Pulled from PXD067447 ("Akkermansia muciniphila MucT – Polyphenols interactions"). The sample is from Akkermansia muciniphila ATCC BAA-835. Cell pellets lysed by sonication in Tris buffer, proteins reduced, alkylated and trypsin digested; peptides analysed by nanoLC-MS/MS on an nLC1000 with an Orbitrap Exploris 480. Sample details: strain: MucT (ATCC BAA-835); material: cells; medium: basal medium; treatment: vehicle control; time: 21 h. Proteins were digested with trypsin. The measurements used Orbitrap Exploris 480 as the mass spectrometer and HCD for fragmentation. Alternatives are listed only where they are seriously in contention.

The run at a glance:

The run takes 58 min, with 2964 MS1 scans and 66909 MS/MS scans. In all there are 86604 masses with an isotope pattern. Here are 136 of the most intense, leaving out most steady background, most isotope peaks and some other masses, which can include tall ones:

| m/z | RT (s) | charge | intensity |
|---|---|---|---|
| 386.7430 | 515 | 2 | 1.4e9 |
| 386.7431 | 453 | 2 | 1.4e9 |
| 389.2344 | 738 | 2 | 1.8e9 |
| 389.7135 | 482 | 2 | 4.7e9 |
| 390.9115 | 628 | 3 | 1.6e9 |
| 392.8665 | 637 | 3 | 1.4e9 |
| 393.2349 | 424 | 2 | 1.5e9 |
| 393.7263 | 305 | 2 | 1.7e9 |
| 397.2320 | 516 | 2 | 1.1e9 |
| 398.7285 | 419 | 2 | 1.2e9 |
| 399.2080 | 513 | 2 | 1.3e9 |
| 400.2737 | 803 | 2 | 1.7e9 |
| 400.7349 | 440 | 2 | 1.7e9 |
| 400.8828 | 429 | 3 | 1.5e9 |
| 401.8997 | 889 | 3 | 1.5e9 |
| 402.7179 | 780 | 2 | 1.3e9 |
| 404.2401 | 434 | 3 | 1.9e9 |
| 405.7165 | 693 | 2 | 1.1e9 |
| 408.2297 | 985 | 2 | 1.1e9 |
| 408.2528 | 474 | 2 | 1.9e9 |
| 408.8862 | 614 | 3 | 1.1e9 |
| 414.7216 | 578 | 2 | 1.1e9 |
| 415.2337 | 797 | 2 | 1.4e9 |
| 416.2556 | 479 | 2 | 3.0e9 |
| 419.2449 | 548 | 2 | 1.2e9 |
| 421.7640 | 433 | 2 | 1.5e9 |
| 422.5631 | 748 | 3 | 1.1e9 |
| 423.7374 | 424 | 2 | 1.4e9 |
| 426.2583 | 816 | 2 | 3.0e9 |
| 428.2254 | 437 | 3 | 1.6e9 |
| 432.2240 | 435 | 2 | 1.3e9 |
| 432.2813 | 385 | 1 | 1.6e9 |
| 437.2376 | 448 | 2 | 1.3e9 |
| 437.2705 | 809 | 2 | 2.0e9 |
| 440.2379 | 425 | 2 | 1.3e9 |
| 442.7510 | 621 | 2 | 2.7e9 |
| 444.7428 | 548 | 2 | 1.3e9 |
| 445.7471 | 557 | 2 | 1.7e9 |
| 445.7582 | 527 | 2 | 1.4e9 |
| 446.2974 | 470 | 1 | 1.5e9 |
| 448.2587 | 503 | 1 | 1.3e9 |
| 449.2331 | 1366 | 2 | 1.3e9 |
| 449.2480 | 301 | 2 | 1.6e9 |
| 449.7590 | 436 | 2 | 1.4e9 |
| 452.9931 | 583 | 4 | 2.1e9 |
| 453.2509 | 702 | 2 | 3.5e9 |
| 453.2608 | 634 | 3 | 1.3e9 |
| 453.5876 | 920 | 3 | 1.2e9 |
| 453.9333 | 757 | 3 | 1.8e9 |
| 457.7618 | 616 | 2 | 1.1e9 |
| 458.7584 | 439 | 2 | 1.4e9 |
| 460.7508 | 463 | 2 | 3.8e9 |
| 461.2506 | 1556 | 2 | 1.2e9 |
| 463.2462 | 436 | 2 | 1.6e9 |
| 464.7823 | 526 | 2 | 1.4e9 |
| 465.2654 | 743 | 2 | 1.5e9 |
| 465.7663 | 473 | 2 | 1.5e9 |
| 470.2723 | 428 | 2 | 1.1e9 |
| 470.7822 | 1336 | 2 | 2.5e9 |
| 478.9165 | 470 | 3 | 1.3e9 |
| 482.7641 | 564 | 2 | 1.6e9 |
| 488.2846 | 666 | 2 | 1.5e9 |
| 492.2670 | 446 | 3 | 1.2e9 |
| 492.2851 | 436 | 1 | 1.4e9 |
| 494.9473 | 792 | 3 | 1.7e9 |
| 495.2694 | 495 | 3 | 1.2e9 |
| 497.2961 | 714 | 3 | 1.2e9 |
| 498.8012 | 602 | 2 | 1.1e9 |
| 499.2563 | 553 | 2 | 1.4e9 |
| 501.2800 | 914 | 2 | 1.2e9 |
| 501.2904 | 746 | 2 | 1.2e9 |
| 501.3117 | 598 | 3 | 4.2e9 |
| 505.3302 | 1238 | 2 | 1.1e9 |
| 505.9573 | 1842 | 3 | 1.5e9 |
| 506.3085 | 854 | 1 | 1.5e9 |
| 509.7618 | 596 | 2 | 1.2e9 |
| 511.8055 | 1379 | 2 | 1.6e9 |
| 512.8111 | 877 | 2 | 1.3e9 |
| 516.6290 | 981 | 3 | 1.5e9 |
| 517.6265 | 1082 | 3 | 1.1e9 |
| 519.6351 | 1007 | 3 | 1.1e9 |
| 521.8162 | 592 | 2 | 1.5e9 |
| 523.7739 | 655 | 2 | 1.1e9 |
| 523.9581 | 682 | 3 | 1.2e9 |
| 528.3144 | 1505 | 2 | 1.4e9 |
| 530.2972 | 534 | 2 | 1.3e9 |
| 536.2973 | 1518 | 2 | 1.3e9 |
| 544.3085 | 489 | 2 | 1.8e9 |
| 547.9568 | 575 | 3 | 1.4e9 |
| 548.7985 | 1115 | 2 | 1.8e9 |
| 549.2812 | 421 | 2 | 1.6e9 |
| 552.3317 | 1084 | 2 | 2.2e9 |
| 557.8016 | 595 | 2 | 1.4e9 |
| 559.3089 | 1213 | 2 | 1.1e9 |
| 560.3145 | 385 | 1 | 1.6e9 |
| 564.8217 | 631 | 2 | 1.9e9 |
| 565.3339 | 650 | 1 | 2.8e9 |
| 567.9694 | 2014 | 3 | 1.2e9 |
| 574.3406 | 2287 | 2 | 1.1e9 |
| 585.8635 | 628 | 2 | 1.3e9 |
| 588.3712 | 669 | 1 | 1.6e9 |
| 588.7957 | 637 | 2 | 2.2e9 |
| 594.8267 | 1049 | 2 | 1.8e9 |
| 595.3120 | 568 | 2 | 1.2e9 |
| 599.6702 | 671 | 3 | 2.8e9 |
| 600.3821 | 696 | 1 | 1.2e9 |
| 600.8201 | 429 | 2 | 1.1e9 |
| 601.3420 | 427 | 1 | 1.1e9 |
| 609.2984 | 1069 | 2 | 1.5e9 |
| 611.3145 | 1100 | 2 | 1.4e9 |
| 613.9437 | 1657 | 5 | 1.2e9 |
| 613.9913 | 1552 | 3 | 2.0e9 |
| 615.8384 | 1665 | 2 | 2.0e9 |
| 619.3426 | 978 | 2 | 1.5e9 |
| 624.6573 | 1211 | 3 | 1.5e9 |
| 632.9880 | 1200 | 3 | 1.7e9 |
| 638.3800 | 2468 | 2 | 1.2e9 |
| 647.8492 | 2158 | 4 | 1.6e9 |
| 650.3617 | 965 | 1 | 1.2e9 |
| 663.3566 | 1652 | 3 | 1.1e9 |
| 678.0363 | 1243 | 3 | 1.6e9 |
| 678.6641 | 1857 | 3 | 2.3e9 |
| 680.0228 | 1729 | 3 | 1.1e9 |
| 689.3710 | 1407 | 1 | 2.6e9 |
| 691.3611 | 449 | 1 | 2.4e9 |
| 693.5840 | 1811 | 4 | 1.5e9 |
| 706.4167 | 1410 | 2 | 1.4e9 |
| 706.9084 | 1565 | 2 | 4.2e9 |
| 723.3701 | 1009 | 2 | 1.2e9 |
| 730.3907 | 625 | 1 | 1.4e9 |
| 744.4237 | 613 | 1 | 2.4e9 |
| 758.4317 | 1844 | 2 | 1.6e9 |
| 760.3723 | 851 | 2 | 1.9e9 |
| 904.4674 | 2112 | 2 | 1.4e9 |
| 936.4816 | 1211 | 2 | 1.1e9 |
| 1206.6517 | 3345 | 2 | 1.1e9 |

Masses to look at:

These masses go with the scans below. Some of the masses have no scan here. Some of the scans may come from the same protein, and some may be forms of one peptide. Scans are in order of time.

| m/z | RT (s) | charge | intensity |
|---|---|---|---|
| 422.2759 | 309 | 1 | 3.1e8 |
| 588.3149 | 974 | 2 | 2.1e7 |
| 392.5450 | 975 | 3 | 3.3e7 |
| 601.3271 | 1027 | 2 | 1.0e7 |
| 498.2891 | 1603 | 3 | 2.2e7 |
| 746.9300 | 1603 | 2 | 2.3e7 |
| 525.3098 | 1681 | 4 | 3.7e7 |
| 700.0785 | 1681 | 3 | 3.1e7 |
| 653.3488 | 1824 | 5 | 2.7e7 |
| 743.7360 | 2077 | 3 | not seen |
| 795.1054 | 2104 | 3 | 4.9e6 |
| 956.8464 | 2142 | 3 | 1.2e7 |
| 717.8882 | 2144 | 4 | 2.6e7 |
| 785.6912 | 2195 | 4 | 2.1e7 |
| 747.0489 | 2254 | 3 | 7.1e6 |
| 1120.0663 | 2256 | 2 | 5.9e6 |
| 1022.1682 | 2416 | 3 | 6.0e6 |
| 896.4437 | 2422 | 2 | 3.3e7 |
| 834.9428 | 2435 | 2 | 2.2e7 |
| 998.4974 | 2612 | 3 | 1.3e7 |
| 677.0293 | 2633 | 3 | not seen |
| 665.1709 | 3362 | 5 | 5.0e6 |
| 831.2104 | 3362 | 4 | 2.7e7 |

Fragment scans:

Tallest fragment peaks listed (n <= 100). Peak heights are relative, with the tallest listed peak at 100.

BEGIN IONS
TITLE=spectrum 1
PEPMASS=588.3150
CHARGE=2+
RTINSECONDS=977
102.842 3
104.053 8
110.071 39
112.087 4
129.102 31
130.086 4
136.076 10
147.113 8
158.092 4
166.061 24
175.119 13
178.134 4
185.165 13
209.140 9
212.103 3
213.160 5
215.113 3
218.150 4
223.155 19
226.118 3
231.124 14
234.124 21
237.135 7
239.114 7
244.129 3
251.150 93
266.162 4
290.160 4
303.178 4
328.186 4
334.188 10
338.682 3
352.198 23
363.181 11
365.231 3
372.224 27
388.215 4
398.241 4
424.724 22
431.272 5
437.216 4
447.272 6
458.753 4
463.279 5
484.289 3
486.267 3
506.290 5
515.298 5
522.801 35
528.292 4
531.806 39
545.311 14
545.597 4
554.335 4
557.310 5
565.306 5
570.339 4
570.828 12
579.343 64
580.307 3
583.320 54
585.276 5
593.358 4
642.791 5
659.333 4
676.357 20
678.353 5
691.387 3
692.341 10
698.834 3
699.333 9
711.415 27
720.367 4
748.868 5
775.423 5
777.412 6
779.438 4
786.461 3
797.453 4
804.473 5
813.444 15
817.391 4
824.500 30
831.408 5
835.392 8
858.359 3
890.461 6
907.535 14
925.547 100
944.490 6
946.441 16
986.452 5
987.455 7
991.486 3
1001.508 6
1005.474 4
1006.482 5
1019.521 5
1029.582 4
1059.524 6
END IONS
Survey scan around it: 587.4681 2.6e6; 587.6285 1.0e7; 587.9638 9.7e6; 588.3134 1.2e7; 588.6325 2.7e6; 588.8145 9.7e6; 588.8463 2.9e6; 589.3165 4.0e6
Assignments: 104.053 (imm M), 112.087 (imm R-NH3), 158.092 (y1-NH3), 175.119 (y1), 185.165 (a2), 213.160 (b2), 215.113 (y2-NH3), 328.186 (b3), 363.181 (y3), 424.724 (y7(2+)), 484.289 (b4), 692.341 (y6), 813.444 (b7), 831.408 (y7-NH3), 944.490 (b8), 946.441 (y8-NH3), 1001.508 (b9), 1059.524 (y9-NH3)
Candidates:
#1 VLDRSLEMGR (probable)
From: Phospholipid/glycerol acyltransferase (Amuc_0593, B2UPF3)
Apparently also in the isolation window: KHVLDYDDVMNKQR, charge 3, m/z 587.63; its peaks: 266.162 (b2), 303.178 (y2), 365.231 (b3), 431.272 (y3), 545.311 (y4), 676.357 (y5), 775.423 (y6), 986.452 (b8), 1005.474 (y8)

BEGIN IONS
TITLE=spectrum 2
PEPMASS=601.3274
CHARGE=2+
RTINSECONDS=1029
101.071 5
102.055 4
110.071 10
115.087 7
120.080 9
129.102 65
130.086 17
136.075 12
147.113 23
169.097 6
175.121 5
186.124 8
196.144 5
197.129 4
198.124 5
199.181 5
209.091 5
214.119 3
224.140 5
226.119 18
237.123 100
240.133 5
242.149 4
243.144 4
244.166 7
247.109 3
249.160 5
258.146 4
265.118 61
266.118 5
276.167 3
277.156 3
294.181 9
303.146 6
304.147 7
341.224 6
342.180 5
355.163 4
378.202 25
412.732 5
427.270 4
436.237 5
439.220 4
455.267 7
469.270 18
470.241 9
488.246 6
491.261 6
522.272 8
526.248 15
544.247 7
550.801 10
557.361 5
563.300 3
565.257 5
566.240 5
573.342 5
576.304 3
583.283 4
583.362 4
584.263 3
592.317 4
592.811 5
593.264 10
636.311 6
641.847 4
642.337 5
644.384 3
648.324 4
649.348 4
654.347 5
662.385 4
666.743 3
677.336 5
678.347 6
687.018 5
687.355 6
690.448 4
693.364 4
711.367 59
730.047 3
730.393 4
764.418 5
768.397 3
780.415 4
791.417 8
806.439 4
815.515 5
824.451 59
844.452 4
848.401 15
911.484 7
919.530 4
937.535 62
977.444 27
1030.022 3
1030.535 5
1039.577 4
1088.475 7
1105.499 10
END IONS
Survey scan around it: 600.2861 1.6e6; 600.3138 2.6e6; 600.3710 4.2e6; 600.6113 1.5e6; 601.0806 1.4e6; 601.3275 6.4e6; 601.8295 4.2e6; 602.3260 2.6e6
Assignments: 102.055 (imm E), 129.102 (y1-H2O), 130.086 (y1-NH3), 136.075 (imm Y), 147.113 (y1), 186.124 (int. GK), 237.123 (a2), 247.109 (b2-H2O), 249.160 (int. YL-CO), 258.146 (y2-H2O), 265.118 (b2), 277.156 (int. YL), 378.202 (b3), 412.732 (y7(2+)), 439.220 (y3), 469.270 (y8(2+)), 526.248 (y4), 550.801 (y9(2+)), 592.317 (precursor-H2O(2+)), 592.811 (precursor-NH3(2+)), 654.347 (y5), 711.367 (y6), 806.439 (y7-H2O), 824.451 (y7), 919.530 (y8-H2O), 937.535 (y8)
Candidates:
#1 TYLLGKSYEK (secure)
From: Phospholipid/glycerol acyltransferase (Amuc_0593, B2UPF3)

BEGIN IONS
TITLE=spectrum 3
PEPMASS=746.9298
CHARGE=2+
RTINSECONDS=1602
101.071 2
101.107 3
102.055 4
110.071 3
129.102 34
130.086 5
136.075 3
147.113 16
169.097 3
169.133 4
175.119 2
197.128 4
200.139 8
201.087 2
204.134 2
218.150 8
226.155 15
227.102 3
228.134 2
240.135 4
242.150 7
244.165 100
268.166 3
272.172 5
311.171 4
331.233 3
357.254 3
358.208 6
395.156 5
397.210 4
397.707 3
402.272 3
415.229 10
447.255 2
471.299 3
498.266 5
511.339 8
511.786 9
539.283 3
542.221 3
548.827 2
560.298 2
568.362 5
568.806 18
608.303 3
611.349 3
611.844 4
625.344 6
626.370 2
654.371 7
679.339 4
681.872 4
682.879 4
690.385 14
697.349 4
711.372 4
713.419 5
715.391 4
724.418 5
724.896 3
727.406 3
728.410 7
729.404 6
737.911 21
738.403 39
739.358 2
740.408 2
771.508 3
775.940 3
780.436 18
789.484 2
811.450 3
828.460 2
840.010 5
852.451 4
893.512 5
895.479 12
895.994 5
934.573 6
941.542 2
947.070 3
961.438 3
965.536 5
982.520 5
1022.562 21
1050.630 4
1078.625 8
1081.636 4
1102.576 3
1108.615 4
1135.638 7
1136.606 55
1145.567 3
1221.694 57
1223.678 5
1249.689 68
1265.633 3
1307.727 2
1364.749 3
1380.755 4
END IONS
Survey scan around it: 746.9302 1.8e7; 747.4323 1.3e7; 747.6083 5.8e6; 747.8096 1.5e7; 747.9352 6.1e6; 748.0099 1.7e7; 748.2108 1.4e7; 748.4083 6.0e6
Assignments: 101.071 (imm Q), 101.107 (imm K), 102.055 (imm E), 129.102 (y1-H2O), 130.086 (y1-NH3), 147.113 (y1), 200.139 (int. NI-CO), 226.155 (y2-H2O), 228.134 (int. NI), 242.150 (b2), 244.165 (y2), 511.339 (b4), 511.786 (b9(2+)), 560.298 (b10-NH3(2+)), 568.806 (b10(2+)), 625.344 (b11(2+)), 681.872 (y12-NH3(2+)), 690.385 (y12(2+)), 713.419 (y6), 780.436 (b7), 893.512 (b8), 982.520 (y9), 1022.562 (b9), 1108.615 (a10), 1136.606 (b10), 1221.694 (a11), 1249.689 (b11)
Candidates:
#1 LQLRPGDLENIPK (secure)
From: Phospholipid/glycerol acyltransferase (Amuc_0593, B2UPF3)
Apparently also in the isolation window: QGPEFYKQLALAK, charge 2, m/z 746.91; its peaks: 218.150 (y2), 331.233 (y3), 402.272 (y4), 771.508 (y7), 934.573 (y8), 1081.636 (y9), 1307.727 (y11), 1364.749 (y12)

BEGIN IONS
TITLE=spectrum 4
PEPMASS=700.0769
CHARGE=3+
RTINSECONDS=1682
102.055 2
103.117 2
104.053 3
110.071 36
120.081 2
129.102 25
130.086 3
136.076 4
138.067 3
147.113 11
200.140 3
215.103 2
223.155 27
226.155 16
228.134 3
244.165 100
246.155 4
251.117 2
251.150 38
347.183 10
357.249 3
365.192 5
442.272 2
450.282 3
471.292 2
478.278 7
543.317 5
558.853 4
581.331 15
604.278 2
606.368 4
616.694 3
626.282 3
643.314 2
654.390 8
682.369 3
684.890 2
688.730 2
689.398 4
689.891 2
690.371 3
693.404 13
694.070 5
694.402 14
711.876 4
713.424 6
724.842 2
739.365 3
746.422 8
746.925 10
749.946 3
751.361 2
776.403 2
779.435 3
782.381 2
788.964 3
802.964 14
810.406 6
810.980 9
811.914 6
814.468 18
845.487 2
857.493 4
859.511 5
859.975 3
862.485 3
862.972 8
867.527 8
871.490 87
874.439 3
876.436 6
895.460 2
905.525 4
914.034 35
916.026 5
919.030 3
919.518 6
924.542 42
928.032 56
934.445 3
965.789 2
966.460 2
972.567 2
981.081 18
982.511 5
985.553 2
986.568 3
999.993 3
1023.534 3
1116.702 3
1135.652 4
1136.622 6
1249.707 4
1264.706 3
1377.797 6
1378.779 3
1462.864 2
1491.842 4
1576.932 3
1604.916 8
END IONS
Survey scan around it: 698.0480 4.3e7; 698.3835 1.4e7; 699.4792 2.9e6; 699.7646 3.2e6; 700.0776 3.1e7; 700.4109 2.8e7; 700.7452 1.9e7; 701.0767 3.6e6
Against scan 3, this peptide measures about 605.36 Da heavier. The peaks in common include that scan's y1, y2, y6 and y9. Moved by the same mass, divided by the ion's charge: scan 3's b4 to 1116.702 (b9 here), b9(2+) to 814.468 (b14(2+) here), b10(2+) to 871.490 (b15(2+) here), b11(2+) to 928.032 (b16(2+) here).
Assignments: 102.055 (imm E), 110.071 (imm H), 129.102 (y1-H2O), 130.086 (y1-NH3), 147.113 (y1), 200.140 (int. LN-CO), 223.155 (a2), 226.155 (y2-H2O), 228.134 (int. LN), 244.165 (y2), 251.150 (b2), 347.183 (b3-H2O), 357.249 (y3), 365.192 (b3), 450.282 (a4), 471.292 (y4), 478.278 (b4), 558.853 (b9(2+)), 606.368 (b5), 616.694 (y16(3+)), 626.282 (int. PGDLEN), 654.390 (y17(3+)), 684.890 (b12-NH3(2+)), 693.404 (b12(2+)), 694.070 (precursor-H2O(3+)), 694.402 (precursor-NH3(3+)), 713.424 (y6), 746.925 (y13(2+)), 749.946 (b13(2+)), 810.980 (y14(2+)), 814.468 (b14(2+)), 862.485 (b15-H2O(2+)), 862.972 (b15-NH3(2+)), 871.490 (b15(2+)), 916.026 (y16-NH3(2+)), 919.030 (b16-H2O(2+)), 919.518 (b16-NH3(2+)), 924.542 (y16(2+)), 928.032 (b16(2+)), 972.567 (y17-NH3(2+)), 981.081 (y17(2+)), 982.511 (y9), 1116.702 (b9)
Candidates:
#1 HLNLKLQLRPGDLENIPK (secure)
From: Phospholipid/glycerol acyltransferase (Amuc_0593, B2UPF3)

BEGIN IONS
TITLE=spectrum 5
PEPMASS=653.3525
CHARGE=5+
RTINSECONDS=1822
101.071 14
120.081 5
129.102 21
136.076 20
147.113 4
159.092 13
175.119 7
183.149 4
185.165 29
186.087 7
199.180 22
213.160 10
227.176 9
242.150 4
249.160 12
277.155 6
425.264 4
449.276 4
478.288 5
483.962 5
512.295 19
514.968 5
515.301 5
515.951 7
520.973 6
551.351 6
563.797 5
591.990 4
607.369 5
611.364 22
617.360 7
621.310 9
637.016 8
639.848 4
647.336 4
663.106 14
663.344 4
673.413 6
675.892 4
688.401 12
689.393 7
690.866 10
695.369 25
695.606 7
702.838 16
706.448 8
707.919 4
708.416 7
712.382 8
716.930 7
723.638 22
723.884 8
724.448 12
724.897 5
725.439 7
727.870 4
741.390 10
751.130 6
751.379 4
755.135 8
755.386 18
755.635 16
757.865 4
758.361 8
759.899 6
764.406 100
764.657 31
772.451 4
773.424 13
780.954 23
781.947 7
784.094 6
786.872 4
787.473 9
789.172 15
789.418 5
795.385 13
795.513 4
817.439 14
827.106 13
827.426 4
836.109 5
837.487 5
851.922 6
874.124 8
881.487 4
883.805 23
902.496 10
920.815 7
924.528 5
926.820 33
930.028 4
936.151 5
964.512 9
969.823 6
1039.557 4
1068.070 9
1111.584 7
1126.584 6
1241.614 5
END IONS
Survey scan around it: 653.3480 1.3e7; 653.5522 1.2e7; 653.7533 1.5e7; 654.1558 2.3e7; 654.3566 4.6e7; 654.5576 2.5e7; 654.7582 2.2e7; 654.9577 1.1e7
Assignments: 101.071 (imm Q), 120.081 (imm F), 136.076 (imm Y), 175.119 (y1), 242.150 (y6(3+)), 425.264 (y3), 449.276 (b12(3+)), 478.288 (b13(3+)), 512.295 (y4), 520.973 (b14(3+)), 551.351 (b10(2+)), 563.797 (y10(2+)), 607.369 (b5), 611.364 (y5), 621.310 (y11(2+)), 673.413 (b12(2+)), 702.838 (y12(2+)), 706.448 (b6), 707.919 (b13-H2O(2+)), 708.416 (b13-NH3(2+)), 716.930 (b13(2+)), 724.448 (y6), 757.865 (y13-H2O(2+)), 758.361 (y13-NH3(2+)), 772.451 (b14-NH3(2+)), 780.954 (b14(2+)), 786.872 (y14-NH3(2+)), 795.385 (y14(2+)), 837.487 (b15(2+)), 851.922 (y15(2+)), 924.528 (y8), 930.028 (b17(2+)), 1039.557 (y9), 1126.584 (y10), 1241.614 (y11)
Candidates:
#1 THRIVVGKPIPFSQLGQYDSDEAIVSHLR (secure)
From: Phospholipid/glycerol acyltransferase (Amuc_0593, B2UPF3)

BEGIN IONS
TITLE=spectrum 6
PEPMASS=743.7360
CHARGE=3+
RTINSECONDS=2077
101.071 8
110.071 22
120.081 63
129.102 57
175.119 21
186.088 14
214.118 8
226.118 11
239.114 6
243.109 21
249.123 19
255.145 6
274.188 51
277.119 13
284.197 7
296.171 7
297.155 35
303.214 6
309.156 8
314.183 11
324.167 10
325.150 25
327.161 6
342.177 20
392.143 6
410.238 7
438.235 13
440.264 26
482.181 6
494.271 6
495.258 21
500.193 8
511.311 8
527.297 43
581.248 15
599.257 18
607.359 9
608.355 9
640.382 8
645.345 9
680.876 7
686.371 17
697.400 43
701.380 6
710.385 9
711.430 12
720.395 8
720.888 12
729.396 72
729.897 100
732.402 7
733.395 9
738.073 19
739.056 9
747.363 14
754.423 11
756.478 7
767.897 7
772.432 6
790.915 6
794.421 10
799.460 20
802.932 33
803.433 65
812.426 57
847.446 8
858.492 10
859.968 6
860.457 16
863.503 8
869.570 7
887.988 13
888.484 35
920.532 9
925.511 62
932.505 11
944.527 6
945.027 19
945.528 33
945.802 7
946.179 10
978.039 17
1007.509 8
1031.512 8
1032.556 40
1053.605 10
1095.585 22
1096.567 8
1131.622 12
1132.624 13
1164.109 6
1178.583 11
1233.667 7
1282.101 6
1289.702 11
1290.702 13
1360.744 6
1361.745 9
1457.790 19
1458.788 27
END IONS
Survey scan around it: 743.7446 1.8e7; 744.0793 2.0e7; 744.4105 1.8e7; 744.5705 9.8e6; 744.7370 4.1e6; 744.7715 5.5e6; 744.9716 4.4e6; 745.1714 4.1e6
Assignments: 101.071 (a1), 110.071 (imm H), 120.081 (imm F), 175.119 (y1), 186.088 (b2), 214.118 (int. GGV), 226.118 (int. PAG), 243.109 (b3), 284.197 (int. LGI), 303.214 (y2), 314.183 (a4), 324.167 (b4-H2O), 325.150 (b4-NH3), 342.177 (b4), 438.235 (b5-NH3), 494.271 (b6-H2O), 495.258 (b6-NH3), 511.311 (y4), 607.359 (b7-H2O), 645.345 (y12(2+)), 680.876 (y13(2+)), 711.430 (y6), 720.395 (y14-H2O(2+)), 720.888 (y14-NH3(2+)), 729.396 (y14(2+)), 729.897 (y14(2+) isotope), 738.073 (precursor-NH3(3+)), 754.423 (b8-H2O), 772.432 (b8), 794.421 (y15-NH3(2+)), 802.932 (y15(2+)), 858.492 (y7), 887.988 (y17(2+)), 944.527 (y18(2+)), 945.528 (y8), 1032.556 (y9), 1131.622 (y10), 1132.624 (y10 isotope), 1289.702 (y12), 1290.702 (y12 isotope), 1360.744 (y13), 1361.745 (y13 isotope), 1457.790 (y14), 1458.788 (y14 isotope)
Candidates:
#1 QGGVLGIFPAGTVSSFSLAHKR (probable)
From: Phospholipid/glycerol acyltransferase (Amuc_0593, B2UPF3)

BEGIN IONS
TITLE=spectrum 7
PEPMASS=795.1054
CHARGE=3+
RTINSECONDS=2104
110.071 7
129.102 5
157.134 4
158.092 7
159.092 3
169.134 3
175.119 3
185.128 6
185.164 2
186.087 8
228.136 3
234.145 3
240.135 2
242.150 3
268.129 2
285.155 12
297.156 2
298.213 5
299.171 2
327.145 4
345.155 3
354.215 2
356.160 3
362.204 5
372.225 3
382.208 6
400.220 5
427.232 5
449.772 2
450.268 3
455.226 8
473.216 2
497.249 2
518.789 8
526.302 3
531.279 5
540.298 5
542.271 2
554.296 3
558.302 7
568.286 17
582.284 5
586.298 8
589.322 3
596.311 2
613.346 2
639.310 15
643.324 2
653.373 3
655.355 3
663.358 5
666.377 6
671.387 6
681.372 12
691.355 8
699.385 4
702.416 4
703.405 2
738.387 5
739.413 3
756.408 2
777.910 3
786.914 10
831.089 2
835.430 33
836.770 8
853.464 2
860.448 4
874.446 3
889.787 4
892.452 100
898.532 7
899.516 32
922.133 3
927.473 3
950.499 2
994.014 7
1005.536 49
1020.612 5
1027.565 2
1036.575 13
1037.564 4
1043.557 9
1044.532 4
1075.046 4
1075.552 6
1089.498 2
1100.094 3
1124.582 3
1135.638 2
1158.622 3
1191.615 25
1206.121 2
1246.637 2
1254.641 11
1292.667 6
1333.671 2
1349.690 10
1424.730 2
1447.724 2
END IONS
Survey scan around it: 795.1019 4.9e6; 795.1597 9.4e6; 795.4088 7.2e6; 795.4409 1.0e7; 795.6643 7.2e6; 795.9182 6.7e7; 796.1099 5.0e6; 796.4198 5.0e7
Assignments: 110.071 (imm H), 157.134 (a2), 158.092 (y1-NH3), 175.119 (y1), 185.128 (b2), 298.213 (b3), 449.772 (y8(2+)), 589.322 (y5), 613.346 (b11(2+)), 702.416 (y6), 860.448 (y15-NH3(2+)), 898.532 (y8), 950.499 (y16(2+)), 994.014 (y17(2+)), 1027.565 (y9), 1043.557 (y18(2+)), 1100.094 (y19(2+)), 1158.622 (y10), 1424.730 (y12)
Candidates:
#1 ALIVSYLKAHEMEPVLVSEVR (probable)
From: Phospholipid/glycerol acyltransferase (Amuc_0593, B2UPF3)
Apparently also in the isolation window: AGIGTWLGPVGGYGASK, charge 2, m/z 795.92; its peaks: 234.145 (y2), 242.150 (b3), 299.171 (b4), 362.204 (y4), 400.220 (b5), 586.298 (b6), 639.310 (y7), 699.385 (b7), 756.408 (b8), 835.430 (y9), 892.452 (y10), 1005.536 (y11), 1191.615 (y12), 1292.667 (y13), 1349.690 (y14)

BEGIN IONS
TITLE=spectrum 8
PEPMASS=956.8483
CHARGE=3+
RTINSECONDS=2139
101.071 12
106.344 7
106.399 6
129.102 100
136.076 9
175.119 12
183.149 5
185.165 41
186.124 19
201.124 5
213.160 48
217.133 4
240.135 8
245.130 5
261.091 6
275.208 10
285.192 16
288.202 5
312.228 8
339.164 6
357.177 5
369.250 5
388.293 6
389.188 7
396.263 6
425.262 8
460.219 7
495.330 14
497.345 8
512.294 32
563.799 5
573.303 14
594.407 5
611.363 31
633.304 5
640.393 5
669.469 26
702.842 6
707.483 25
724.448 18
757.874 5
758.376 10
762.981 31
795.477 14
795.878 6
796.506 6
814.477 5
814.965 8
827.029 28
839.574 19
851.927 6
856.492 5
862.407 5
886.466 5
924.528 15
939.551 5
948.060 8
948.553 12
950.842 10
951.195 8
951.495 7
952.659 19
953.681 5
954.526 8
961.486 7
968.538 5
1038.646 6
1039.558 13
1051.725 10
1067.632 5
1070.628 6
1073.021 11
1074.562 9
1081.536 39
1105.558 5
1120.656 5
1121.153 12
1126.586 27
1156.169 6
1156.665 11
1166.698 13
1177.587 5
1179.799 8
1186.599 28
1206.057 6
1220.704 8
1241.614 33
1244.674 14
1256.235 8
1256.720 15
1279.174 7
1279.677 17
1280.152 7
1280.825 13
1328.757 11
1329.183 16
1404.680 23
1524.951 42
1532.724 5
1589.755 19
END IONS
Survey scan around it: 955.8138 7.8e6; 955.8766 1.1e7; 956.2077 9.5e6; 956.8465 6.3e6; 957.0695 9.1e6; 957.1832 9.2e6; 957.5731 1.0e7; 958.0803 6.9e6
Compared with scan 5, the neutral mass is about 394.20 Da lighter. Shared peaks include scan 5's y6, y8, y9, y10, y10(2+), y11, y12(2+) and y15(2+). Shifted by that mass, divided by the ion's charge: scan 5's b5 to 213.160 (b2 here), b15(2+) to 640.393 (b12(2+) here).
Assignments: 101.071 (imm Q), 136.076 (imm Y), 175.119 (y1), 185.165 (a2), 186.124 (int. GK), 213.160 (b2), 217.133 (int. PF-CO), 245.130 (int. PF), 285.192 (int. VGK), 288.202 (y2), 312.228 (b3), 369.250 (b4), 396.263 (int. GKPI), 425.262 (y3), 460.219 (int. PFSQ), 497.345 (b5), 512.294 (y4), 563.799 (y10(2+)), 573.303 (int. PFSQL), 611.363 (y5), 640.393 (b12(2+)), 702.842 (y12(2+)), 707.483 (b7), 724.448 (y6), 757.874 (y13-H2O(2+)), 795.477 (y7), 851.927 (y15(2+)), 924.528 (y8), 950.842 (precursor-H2O(3+)), 1038.646 (b10), 1039.558 (y9), 1073.021 (y19-NH3(2+)), 1081.536 (y19(2+)), 1126.586 (y10), 1166.698 (b11), 1177.587 (y21-H2O(2+)), 1186.599 (y21(2+)), 1241.614 (y11), 1404.680 (y12), 1532.724 (y13), 1589.755 (y14)
Candidates:
#1 IVVGKPIPFSQLGQYDSDEAIVSHLR (secure)
From: Phospholipid/glycerol acyltransferase (Amuc_0593, B2UPF3)
Apparently also in the isolation window: MEKPFTQVLGLPALLKK, charge 2, m/z 957.07; its peaks: 261.091 (b2), 275.208 (y2), 388.293 (y3), 389.188 (b3), 633.304 (b5), 669.469 (y6), 839.574 (y8), 952.659 (y9), 961.486 (b8), 1051.725 (y10), 1074.562 (b9), 1244.674 (b11), 1280.825 (y12), 1524.951 (y14)

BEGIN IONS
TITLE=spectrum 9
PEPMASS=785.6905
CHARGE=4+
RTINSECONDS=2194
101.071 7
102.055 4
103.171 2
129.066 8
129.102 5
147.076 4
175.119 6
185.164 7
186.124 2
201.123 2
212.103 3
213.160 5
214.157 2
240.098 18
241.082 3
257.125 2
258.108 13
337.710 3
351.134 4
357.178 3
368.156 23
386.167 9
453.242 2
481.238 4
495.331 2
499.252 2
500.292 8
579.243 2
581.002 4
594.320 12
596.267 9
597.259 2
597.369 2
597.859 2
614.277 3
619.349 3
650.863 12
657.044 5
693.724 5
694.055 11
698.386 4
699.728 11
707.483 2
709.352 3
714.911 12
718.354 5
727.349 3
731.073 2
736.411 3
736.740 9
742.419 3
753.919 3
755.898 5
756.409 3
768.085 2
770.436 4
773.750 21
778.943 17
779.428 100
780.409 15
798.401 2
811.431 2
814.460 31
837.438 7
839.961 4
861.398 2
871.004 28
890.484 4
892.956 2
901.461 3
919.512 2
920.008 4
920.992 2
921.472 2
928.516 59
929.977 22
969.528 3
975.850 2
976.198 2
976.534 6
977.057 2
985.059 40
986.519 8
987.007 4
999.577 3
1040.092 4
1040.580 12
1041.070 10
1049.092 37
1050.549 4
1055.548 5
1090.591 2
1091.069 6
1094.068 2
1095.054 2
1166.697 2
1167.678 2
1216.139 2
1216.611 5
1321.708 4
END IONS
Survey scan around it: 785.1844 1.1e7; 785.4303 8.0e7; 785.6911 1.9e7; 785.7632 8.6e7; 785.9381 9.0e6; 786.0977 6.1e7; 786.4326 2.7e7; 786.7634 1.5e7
Assignments: 101.071 (imm Q), 102.055 (imm E), 175.119 (y1), 185.164 (a2), 213.160 (b2), 597.369 (y10(2+)), 698.386 (y12(2+)), 707.483 (b7), 755.898 (y13(2+)), 814.460 (b15(2+)), 837.438 (y14(2+)), 892.956 (y15-NH3(2+)), 901.461 (y15(2+)), 921.472 (y16-NH3(2+)), 929.977 (y16(2+)), 975.850 (y26(3+)), 986.519 (y17(2+)), 1050.549 (y18(2+)), 1094.068 (y19(2+)), 1166.697 (b11), 1216.139 (y21(2+))
Candidates:
#1 IVVGKPIPFSQLGQYDSDEAIVSHLRLR with an M+2 precursor (probable)
From: Phospholipid/glycerol acyltransferase (Amuc_0593, B2UPF3)

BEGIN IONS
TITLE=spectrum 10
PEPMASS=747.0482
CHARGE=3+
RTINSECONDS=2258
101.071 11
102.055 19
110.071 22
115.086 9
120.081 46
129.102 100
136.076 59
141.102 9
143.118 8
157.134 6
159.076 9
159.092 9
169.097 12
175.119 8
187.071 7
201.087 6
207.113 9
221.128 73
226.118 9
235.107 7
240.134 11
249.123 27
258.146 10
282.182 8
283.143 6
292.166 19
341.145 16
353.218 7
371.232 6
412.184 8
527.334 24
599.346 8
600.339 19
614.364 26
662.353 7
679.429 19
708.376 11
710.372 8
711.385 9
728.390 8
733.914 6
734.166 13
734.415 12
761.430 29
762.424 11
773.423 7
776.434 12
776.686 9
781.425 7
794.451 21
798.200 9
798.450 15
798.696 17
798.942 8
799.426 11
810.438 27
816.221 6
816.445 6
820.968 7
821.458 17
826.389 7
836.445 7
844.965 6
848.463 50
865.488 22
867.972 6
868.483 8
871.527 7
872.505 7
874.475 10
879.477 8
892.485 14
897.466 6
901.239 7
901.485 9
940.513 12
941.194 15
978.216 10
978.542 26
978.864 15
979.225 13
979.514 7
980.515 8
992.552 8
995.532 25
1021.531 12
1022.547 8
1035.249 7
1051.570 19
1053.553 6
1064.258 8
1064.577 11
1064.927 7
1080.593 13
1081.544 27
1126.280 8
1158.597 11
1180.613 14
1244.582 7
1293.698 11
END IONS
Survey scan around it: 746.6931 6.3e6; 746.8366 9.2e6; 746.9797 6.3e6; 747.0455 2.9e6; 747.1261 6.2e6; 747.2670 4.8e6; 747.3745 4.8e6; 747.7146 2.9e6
Assignments: 102.055 (imm E), 120.081 (imm F), 136.076 (imm Y), 175.119 (y1), 240.134 (int. PAA), 292.166 (a3), 353.218 (int. PAAL), 527.334 (y5), 614.364 (y6), 761.430 (y7), 781.425 (b7), 848.463 (y8), 995.532 (y9), 1081.544 (b10), 1158.597 (y10), 1244.582 (b11)
Candidates:
#1 YGVKGLYNGEYFSFSPAALR (probable)
From: Phospholipid/glycerol acyltransferase (Amuc_0593, B2UPF3)

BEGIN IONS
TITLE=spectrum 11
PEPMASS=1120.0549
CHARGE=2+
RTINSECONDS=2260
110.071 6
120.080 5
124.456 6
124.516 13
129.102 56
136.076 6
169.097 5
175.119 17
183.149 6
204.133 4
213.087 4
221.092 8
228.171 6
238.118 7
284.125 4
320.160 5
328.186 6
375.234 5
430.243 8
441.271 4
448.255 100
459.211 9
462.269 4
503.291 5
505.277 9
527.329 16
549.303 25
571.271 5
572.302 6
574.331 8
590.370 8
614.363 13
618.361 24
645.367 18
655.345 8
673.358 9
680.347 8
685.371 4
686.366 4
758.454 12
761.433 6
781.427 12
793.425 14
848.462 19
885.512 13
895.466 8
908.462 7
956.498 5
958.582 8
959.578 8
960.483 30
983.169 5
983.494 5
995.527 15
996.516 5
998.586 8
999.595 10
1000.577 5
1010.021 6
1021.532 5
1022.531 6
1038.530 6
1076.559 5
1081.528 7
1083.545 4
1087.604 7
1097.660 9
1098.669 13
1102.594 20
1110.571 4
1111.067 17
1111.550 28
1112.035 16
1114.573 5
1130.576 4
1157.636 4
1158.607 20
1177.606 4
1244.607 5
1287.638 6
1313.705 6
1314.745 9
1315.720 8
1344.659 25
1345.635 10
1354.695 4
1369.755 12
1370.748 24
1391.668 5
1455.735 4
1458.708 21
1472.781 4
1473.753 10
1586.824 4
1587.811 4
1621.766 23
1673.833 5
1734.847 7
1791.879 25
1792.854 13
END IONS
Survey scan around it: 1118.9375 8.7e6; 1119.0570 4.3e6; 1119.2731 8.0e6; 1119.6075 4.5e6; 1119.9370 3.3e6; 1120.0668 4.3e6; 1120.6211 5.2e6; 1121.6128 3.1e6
The same neutral mass as scan 10, in a different charge state and at about the same time. Shared peaks include that scan's b11, y1, y5, y6, y7, y8, y9 and y10.
Assignments: 120.080 (imm F), 136.076 (imm Y), 169.097 (int. PA), 175.119 (y1), 221.092 (b2), 228.171 (int. VK), 320.160 (b3), 430.243 (b4-H2O), 448.255 (b4), 462.269 (int. KGLY), 505.277 (b5), 527.329 (y5), 590.370 (a6), 614.363 (y6), 618.361 (b6), 761.433 (y7), 781.427 (b7), 848.462 (y8), 895.466 (b8), 960.483 (y17(2+)), 995.527 (y9), 1010.021 (y18(2+)), 1038.530 (y19(2+)), 1081.528 (b10), 1111.067 (precursor-H2O(2+)), 1111.550 (precursor-NH3(2+)), 1158.607 (y10), 1244.607 (b11), 1287.638 (y11), 1344.659 (y12), 1391.668 (b12), 1458.708 (y13), 1621.766 (y14), 1734.847 (y15), 1791.879 (y16)
Candidates:
#1 YGVKGLYNGEYFSFSPAALR (probable)
From: Phospholipid/glycerol acyltransferase (Amuc_0593, B2UPF3)

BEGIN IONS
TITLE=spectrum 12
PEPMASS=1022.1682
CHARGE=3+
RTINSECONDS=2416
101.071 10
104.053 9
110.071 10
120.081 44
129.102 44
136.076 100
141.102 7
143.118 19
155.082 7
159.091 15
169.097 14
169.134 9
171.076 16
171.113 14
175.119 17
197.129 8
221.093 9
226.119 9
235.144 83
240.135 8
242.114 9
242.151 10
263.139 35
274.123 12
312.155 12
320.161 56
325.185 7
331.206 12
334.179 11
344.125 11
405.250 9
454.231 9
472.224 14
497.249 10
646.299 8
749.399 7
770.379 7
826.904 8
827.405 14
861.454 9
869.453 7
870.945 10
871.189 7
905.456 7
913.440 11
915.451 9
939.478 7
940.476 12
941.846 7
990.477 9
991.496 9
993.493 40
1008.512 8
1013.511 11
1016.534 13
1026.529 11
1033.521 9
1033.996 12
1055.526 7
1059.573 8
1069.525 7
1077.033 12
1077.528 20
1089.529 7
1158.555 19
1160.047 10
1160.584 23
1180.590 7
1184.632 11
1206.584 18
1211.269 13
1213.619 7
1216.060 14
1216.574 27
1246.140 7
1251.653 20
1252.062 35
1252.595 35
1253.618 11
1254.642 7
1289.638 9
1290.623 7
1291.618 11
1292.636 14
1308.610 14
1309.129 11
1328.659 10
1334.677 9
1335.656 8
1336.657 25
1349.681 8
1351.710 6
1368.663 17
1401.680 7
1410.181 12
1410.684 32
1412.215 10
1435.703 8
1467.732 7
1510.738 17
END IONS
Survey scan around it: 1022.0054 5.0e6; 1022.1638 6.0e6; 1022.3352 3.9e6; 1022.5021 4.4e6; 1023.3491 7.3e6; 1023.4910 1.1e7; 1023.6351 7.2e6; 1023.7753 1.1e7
Assignments: 101.071 (imm Q), 104.053 (imm M), 110.071 (imm H), 175.119 (y1), 274.123 (b3), 497.249 (y8(2+)), 990.477 (y17(2+)), 993.493 (y8), 1160.584 (y10-NH3), 1292.636 (y11), 1401.680 (b26-NH3(2+)), 1410.181 (b26(2+)), 1410.684 (b26(2+) isotope)
Candidates:
#1 MAALTSPVSVQDMQAEIDALPPEC(+71.04)LHAR (outside chance)
From: Phospholipid/glycerol acyltransferase (Amuc_0593, B2UPF3), if the peptide is right

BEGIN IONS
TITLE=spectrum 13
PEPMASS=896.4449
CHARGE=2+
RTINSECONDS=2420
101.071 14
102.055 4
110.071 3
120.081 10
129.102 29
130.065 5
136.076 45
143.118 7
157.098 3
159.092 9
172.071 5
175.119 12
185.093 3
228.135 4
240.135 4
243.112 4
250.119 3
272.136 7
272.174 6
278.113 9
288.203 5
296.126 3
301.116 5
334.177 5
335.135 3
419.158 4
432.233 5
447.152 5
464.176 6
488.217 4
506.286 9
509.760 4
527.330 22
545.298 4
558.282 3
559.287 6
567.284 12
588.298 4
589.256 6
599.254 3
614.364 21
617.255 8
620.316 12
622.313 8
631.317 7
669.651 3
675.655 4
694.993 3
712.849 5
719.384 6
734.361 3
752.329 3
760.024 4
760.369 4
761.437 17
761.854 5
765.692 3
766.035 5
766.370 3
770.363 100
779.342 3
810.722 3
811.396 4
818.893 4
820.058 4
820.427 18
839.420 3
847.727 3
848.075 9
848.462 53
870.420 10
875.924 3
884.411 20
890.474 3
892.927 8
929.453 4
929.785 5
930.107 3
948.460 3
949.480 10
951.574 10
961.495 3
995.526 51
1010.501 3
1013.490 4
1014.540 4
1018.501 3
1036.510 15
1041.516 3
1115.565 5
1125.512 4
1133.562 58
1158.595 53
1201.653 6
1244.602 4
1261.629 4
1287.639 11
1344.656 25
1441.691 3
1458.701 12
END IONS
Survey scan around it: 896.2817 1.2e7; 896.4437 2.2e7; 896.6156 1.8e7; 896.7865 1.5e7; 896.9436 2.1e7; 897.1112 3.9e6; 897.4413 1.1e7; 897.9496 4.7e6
Relative to scan 11, the neutral mass is about 447.22 Da lighter. Recurring here: that scan's y6, y7, y8, y9, y10, y11, y12 and y13.
Assignments: 102.055 (imm E), 120.081 (imm F), 136.076 (imm Y), 143.118 (a2), 175.119 (y1), 240.135 (int. PAA), 288.203 (y2), 301.116 (int. NGE), 334.177 (b3), 335.135 (int. YNG), 464.176 (int. YNGE), 488.217 (b5-NH3), 527.330 (y5), 614.364 (y6), 617.255 (b6-NH3), 761.437 (y7), 779.342 (b7-H2O), 848.462 (y8), 995.526 (y9), 1158.595 (y10), 1287.639 (y11), 1344.656 (y12), 1458.701 (y13)
Candidates:
#1 GLYNGEYFSFSPAALR (probable)
From: Phospholipid/glycerol acyltransferase (Amuc_0593, B2UPF3)

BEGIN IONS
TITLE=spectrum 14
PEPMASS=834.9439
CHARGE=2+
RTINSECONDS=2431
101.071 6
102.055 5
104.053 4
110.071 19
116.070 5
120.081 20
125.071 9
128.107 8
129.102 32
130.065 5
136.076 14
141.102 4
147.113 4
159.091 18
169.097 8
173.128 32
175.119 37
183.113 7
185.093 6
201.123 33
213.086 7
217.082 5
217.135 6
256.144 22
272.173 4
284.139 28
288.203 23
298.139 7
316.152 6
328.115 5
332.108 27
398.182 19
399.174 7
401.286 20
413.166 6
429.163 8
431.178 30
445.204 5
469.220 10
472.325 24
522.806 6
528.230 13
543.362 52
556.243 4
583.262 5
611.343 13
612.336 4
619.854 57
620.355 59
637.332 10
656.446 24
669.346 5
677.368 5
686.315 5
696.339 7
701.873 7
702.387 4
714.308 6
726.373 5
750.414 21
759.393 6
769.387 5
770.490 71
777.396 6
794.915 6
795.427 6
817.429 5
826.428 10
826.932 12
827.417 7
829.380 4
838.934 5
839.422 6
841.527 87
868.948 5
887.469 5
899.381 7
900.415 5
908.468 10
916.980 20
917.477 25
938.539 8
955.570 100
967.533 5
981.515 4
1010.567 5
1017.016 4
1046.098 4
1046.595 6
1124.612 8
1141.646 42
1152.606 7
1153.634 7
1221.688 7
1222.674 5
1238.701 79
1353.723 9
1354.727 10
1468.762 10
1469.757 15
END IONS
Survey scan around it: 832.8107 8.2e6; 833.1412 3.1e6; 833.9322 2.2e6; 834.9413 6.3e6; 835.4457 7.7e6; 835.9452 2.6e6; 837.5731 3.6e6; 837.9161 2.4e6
Assignments: 159.091 (imm W), 173.128 (a2), 175.119 (y1), 183.113 (b2-H2O), 185.093 (int. DP-CO), 201.123 (b2), 213.086 (int. DP), 217.082 (int. TD), 256.144 (int. PW-CO), 284.139 (int. PW), 288.203 (y2), 298.139 (b3-H2O), 316.152 (b3), 328.115 (int. DDP), 332.108 (int. TDD), 398.182 (int. PWN), 401.286 (y3), 413.166 (b4-H2O), 429.163 (int. TDDP), 431.178 (b4), 469.220 (int. PWNA), 472.325 (y4), 528.230 (b5), 543.362 (y5), 583.262 (int. PWNAN), 611.343 (y11-NH3(2+)), 619.854 (y11(2+)), 620.355 (y11(2+) isotope), 656.446 (y6), 677.368 (y12(2+)), 686.315 (a6), 714.308 (b6), 726.373 (y13-NH3(2+)), 770.490 (y7), 826.428 (precursor-NH3(2+)), 826.932 (precursor-NH3(2+) isotope), 841.527 (y8), 938.539 (y9-NH3), 955.570 (y9), 1124.612 (y10-NH3), 1141.646 (y10), 1238.701 (y11), 1353.723 (y12), 1354.727 (y12 isotope), 1468.762 (y13), 1469.757 (y13 isotope)
Candidates:
#1 VTDDPWNANIAAIIR (secure)
From: Phospholipid/glycerol acyltransferase (Amuc_0593, B2UPF3)

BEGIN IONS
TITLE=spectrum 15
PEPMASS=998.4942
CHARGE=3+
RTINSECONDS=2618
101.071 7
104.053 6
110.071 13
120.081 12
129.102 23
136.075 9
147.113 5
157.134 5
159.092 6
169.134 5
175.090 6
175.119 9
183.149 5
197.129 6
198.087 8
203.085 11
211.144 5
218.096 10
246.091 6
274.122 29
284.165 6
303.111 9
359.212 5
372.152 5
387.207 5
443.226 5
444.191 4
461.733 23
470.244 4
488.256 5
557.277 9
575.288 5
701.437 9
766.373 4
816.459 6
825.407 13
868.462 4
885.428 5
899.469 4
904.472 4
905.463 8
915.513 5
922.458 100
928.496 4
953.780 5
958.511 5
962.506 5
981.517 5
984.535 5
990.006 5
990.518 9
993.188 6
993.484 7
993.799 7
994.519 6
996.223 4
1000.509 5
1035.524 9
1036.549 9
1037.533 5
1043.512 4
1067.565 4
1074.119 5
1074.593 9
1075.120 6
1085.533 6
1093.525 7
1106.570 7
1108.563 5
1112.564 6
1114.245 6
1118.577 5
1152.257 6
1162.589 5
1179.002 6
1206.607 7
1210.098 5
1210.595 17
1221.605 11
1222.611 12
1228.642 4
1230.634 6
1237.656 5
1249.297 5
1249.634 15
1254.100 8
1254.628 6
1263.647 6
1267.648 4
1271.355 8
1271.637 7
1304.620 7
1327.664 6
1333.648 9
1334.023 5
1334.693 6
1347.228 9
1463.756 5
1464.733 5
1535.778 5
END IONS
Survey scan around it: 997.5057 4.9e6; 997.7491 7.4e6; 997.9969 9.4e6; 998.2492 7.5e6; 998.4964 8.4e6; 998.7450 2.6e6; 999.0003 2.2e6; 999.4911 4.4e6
Assignments: 101.071 (imm Q), 104.053 (imm M), 110.071 (imm H), 175.090 (a2), 175.119 (y1), 203.085 (b2), 274.122 (b3), 359.212 (a4), 387.207 (b4), 461.733 (y8(2+)), 470.244 (b5-H2O), 488.256 (b5), 557.277 (b6-H2O), 575.288 (b6), 825.407 (y7), 922.458 (y8), 1067.565 (b11-H2O), 1106.570 (y10), 1210.098 (y22(2+)), 1221.605 (y11), 1222.611 (y11 isotope), 1334.693 (y12)
Candidates:
#1 MAALTSPVSVQDMQAEIDALPPECLHAR (probable)
From: Phospholipid/glycerol acyltransferase (Amuc_0593, B2UPF3)

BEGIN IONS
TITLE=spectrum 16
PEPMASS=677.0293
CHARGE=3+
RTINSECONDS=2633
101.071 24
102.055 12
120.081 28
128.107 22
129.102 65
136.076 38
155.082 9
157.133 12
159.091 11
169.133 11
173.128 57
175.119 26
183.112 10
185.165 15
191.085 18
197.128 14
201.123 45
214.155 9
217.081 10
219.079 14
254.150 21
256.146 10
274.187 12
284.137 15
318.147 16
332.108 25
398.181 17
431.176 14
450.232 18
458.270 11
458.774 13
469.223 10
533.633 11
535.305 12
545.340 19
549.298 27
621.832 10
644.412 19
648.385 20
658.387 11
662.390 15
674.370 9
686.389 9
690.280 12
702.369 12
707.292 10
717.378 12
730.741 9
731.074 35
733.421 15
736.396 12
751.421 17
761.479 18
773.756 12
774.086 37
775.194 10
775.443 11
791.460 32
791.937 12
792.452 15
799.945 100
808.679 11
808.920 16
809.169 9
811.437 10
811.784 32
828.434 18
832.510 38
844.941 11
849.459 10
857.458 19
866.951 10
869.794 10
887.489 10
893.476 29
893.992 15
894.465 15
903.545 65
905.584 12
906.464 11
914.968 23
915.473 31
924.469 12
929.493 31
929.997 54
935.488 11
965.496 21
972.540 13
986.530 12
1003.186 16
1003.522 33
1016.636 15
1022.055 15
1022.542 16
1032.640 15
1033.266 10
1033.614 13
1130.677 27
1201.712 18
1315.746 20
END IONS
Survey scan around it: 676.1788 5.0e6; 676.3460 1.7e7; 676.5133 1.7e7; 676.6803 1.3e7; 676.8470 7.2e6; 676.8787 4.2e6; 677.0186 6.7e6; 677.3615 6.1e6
Compared with scan 14, this peptide measures about 360.19 Da heavier. Shared peaks include that scan's b2 and b4. Shifted by that mass: scan 14's y1 to 535.305 (y4 here), y2 to 648.385 (y5 here), y3 to 761.479 (y6 here), y4 to 832.510 (y7 here), y5 to 903.545 (y8 here).
Assignments: 129.102 (y1-H2O), 159.091 (imm W), 173.128 (a2), 183.112 (b2-H2O), 201.123 (b2), 332.108 (int. TDD), 398.181 (int. PWN), 431.176 (b4), 469.223 (int. PWNA), 535.305 (y4), 648.385 (y5), 658.387 (y12(2+)), 751.421 (y13(2+)), 761.479 (y6), 799.945 (y14(2+)), 832.510 (y7), 857.458 (y15(2+)), 903.545 (y8), 906.464 (y16-NH3(2+)), 914.968 (y16(2+)), 915.473 (y16(2+) isotope), 965.496 (y17(2+)), 1016.636 (y9), 1130.677 (y10), 1201.712 (y11), 1315.746 (y12)
Candidates:
#1 VTDDPWNANIAAIIRMTK (probable)
From: Phospholipid/glycerol acyltransferase (Amuc_0593, B2UPF3)

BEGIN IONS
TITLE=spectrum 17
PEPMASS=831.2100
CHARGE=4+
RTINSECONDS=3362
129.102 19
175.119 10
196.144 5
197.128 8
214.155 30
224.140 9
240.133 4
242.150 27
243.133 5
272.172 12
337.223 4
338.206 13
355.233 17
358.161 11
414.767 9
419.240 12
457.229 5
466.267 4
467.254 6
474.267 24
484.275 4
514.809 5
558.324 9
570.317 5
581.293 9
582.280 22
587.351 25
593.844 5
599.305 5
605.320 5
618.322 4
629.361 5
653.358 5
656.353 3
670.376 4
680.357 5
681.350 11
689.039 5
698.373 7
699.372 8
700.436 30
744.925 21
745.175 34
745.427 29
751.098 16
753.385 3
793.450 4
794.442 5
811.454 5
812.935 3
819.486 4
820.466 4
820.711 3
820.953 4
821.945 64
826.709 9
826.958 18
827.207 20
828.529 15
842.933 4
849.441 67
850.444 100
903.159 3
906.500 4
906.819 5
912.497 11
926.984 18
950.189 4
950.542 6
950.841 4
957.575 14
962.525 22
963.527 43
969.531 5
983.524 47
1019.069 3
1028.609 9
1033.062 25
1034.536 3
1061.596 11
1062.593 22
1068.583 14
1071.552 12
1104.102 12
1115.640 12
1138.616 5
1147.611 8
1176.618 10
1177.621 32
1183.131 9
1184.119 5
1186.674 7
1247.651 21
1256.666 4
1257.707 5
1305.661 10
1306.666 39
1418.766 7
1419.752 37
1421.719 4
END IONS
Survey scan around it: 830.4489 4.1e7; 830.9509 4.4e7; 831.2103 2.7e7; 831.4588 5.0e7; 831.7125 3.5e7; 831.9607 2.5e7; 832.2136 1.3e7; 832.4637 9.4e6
Assignments: 175.119 (y1), 242.150 (int. VAA), 355.233 (int. ALVA), 358.161 (int. LDE), 414.767 (y7(2+)), 457.229 (int. DILD), 474.267 (y4), 514.809 (y9(2+)), 558.324 (y10(2+)), 570.317 (y5-NH3), 587.351 (y5), 593.844 (y11(2+)), 618.322 (b16(3+)), 629.361 (y12(2+)), 670.376 (y13-NH3(2+)), 689.039 (b18(3+)), 700.436 (y6), 744.925 (y27(4+)), 745.175 (y27(4+) isotope), 745.427 (y27(4+) 2nd isotope), 751.098 (y21(3+)), 819.486 (y16(2+)), 826.709 (precursor-H2O(4+)), 826.958 (precursor-NH3(4+)), 827.207 (precursor-NH3(4+) isotope), 828.529 (y7), 842.933 (b14(2+)), 912.497 (b25(3+)), 926.984 (b16(2+)), 950.189 (b26(3+)), 957.575 (y8), 983.524 (b17(2+)), 1028.609 (y9), 1033.062 (b18(2+)), 1068.583 (b19(2+)), 1071.552 (b9), 1104.102 (b20(2+)), 1115.640 (y10), 1138.616 (b21-H2O(2+)), 1147.611 (b21(2+)), 1183.131 (b22(2+)), 1186.674 (y11), 1247.651 (b23(2+)), 1257.707 (y12)
Candidates:
#1 MVDIRDILDENTRLPALVAASAEKLLGLER (secure)
From: Phospholipid/glycerol acyltransferase (Amuc_0593, B2UPF3)

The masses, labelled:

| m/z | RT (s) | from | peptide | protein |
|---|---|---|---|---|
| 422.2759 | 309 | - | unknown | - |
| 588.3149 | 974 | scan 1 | VLDRSLEMGR | Phospholipid/glycerol acyltransferase (B2UPF3) |
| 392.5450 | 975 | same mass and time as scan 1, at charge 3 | VLDRSLEMGR | Phospholipid/glycerol acyltransferase (B2UPF3) |
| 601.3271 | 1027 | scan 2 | TYLLGKSYEK | Phospholipid/glycerol acyltransferase (B2UPF3) |
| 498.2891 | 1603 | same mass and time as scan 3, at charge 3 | LQLRPGDLENIPK | Phospholipid/glycerol acyltransferase (B2UPF3) |
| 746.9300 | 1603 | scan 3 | LQLRPGDLENIPK | Phospholipid/glycerol acyltransferase (B2UPF3) |
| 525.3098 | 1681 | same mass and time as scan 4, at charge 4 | HLNLKLQLRPGDLENIPK | Phospholipid/glycerol acyltransferase (B2UPF3) |
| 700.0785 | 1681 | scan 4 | HLNLKLQLRPGDLENIPK | Phospholipid/glycerol acyltransferase (B2UPF3) |
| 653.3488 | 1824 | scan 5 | THRIVVGKPIPFSQLGQYDSDEAIVSHLR | Phospholipid/glycerol acyltransferase (B2UPF3) |
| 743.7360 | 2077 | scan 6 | QGGVLGIFPAGTVSSFSLAHKR | Phospholipid/glycerol acyltransferase (B2UPF3) |
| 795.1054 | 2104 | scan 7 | ALIVSYLKAHEMEPVLVSEVR | Phospholipid/glycerol acyltransferase (B2UPF3) |
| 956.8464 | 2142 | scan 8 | IVVGKPIPFSQLGQYDSDEAIVSHLR | Phospholipid/glycerol acyltransferase (B2UPF3) |
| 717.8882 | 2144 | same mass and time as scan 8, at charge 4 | IVVGKPIPFSQLGQYDSDEAIVSHLR | Phospholipid/glycerol acyltransferase (B2UPF3) |
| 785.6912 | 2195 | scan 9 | IVVGKPIPFSQLGQYDSDEAIVSHLRLR with an M+2 precursor | Phospholipid/glycerol acyltransferase (B2UPF3) |
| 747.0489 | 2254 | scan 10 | YGVKGLYNGEYFSFSPAALR | Phospholipid/glycerol acyltransferase (B2UPF3) |
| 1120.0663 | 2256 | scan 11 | YGVKGLYNGEYFSFSPAALR | Phospholipid/glycerol acyltransferase (B2UPF3) |
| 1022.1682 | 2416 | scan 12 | MAALTSPVSVQDMQAEIDALPPEC(+71.04)LHAR (only a guess) | Phospholipid/glycerol acyltransferase (B2UPF3), if the peptide is right |
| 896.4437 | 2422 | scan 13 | GLYNGEYFSFSPAALR | Phospholipid/glycerol acyltransferase (B2UPF3) |
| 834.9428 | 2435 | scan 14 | VTDDPWNANIAAIIR | Phospholipid/glycerol acyltransferase (B2UPF3) |
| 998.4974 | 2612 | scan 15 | MAALTSPVSVQDMQAEIDALPPECLHAR | Phospholipid/glycerol acyltransferase (B2UPF3) |
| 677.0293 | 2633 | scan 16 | VTDDPWNANIAAIIRMTK | Phospholipid/glycerol acyltransferase (B2UPF3) |
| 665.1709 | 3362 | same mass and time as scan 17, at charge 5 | MVDIRDILDENTRLPALVAASAEKLLGLER | Phospholipid/glycerol acyltransferase (B2UPF3) |
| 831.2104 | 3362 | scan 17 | MVDIRDILDENTRLPALVAASAEKLLGLER | Phospholipid/glycerol acyltransferase (B2UPF3) |

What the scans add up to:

- Scans 1, 2, 3, 4, 5, 6, 7, 8, 9, 10, 11, 13, 14, 15, 16 and 17: 15 peptides of Phospholipid/glycerol acyltransferase (Amuc_0593, B2UPF3). These scans cover residues 9-38, 65-82, 159-198, 240-280, 295-322, 402-431 and 481-501 of its 613 residues. Scan 12 may belong here too.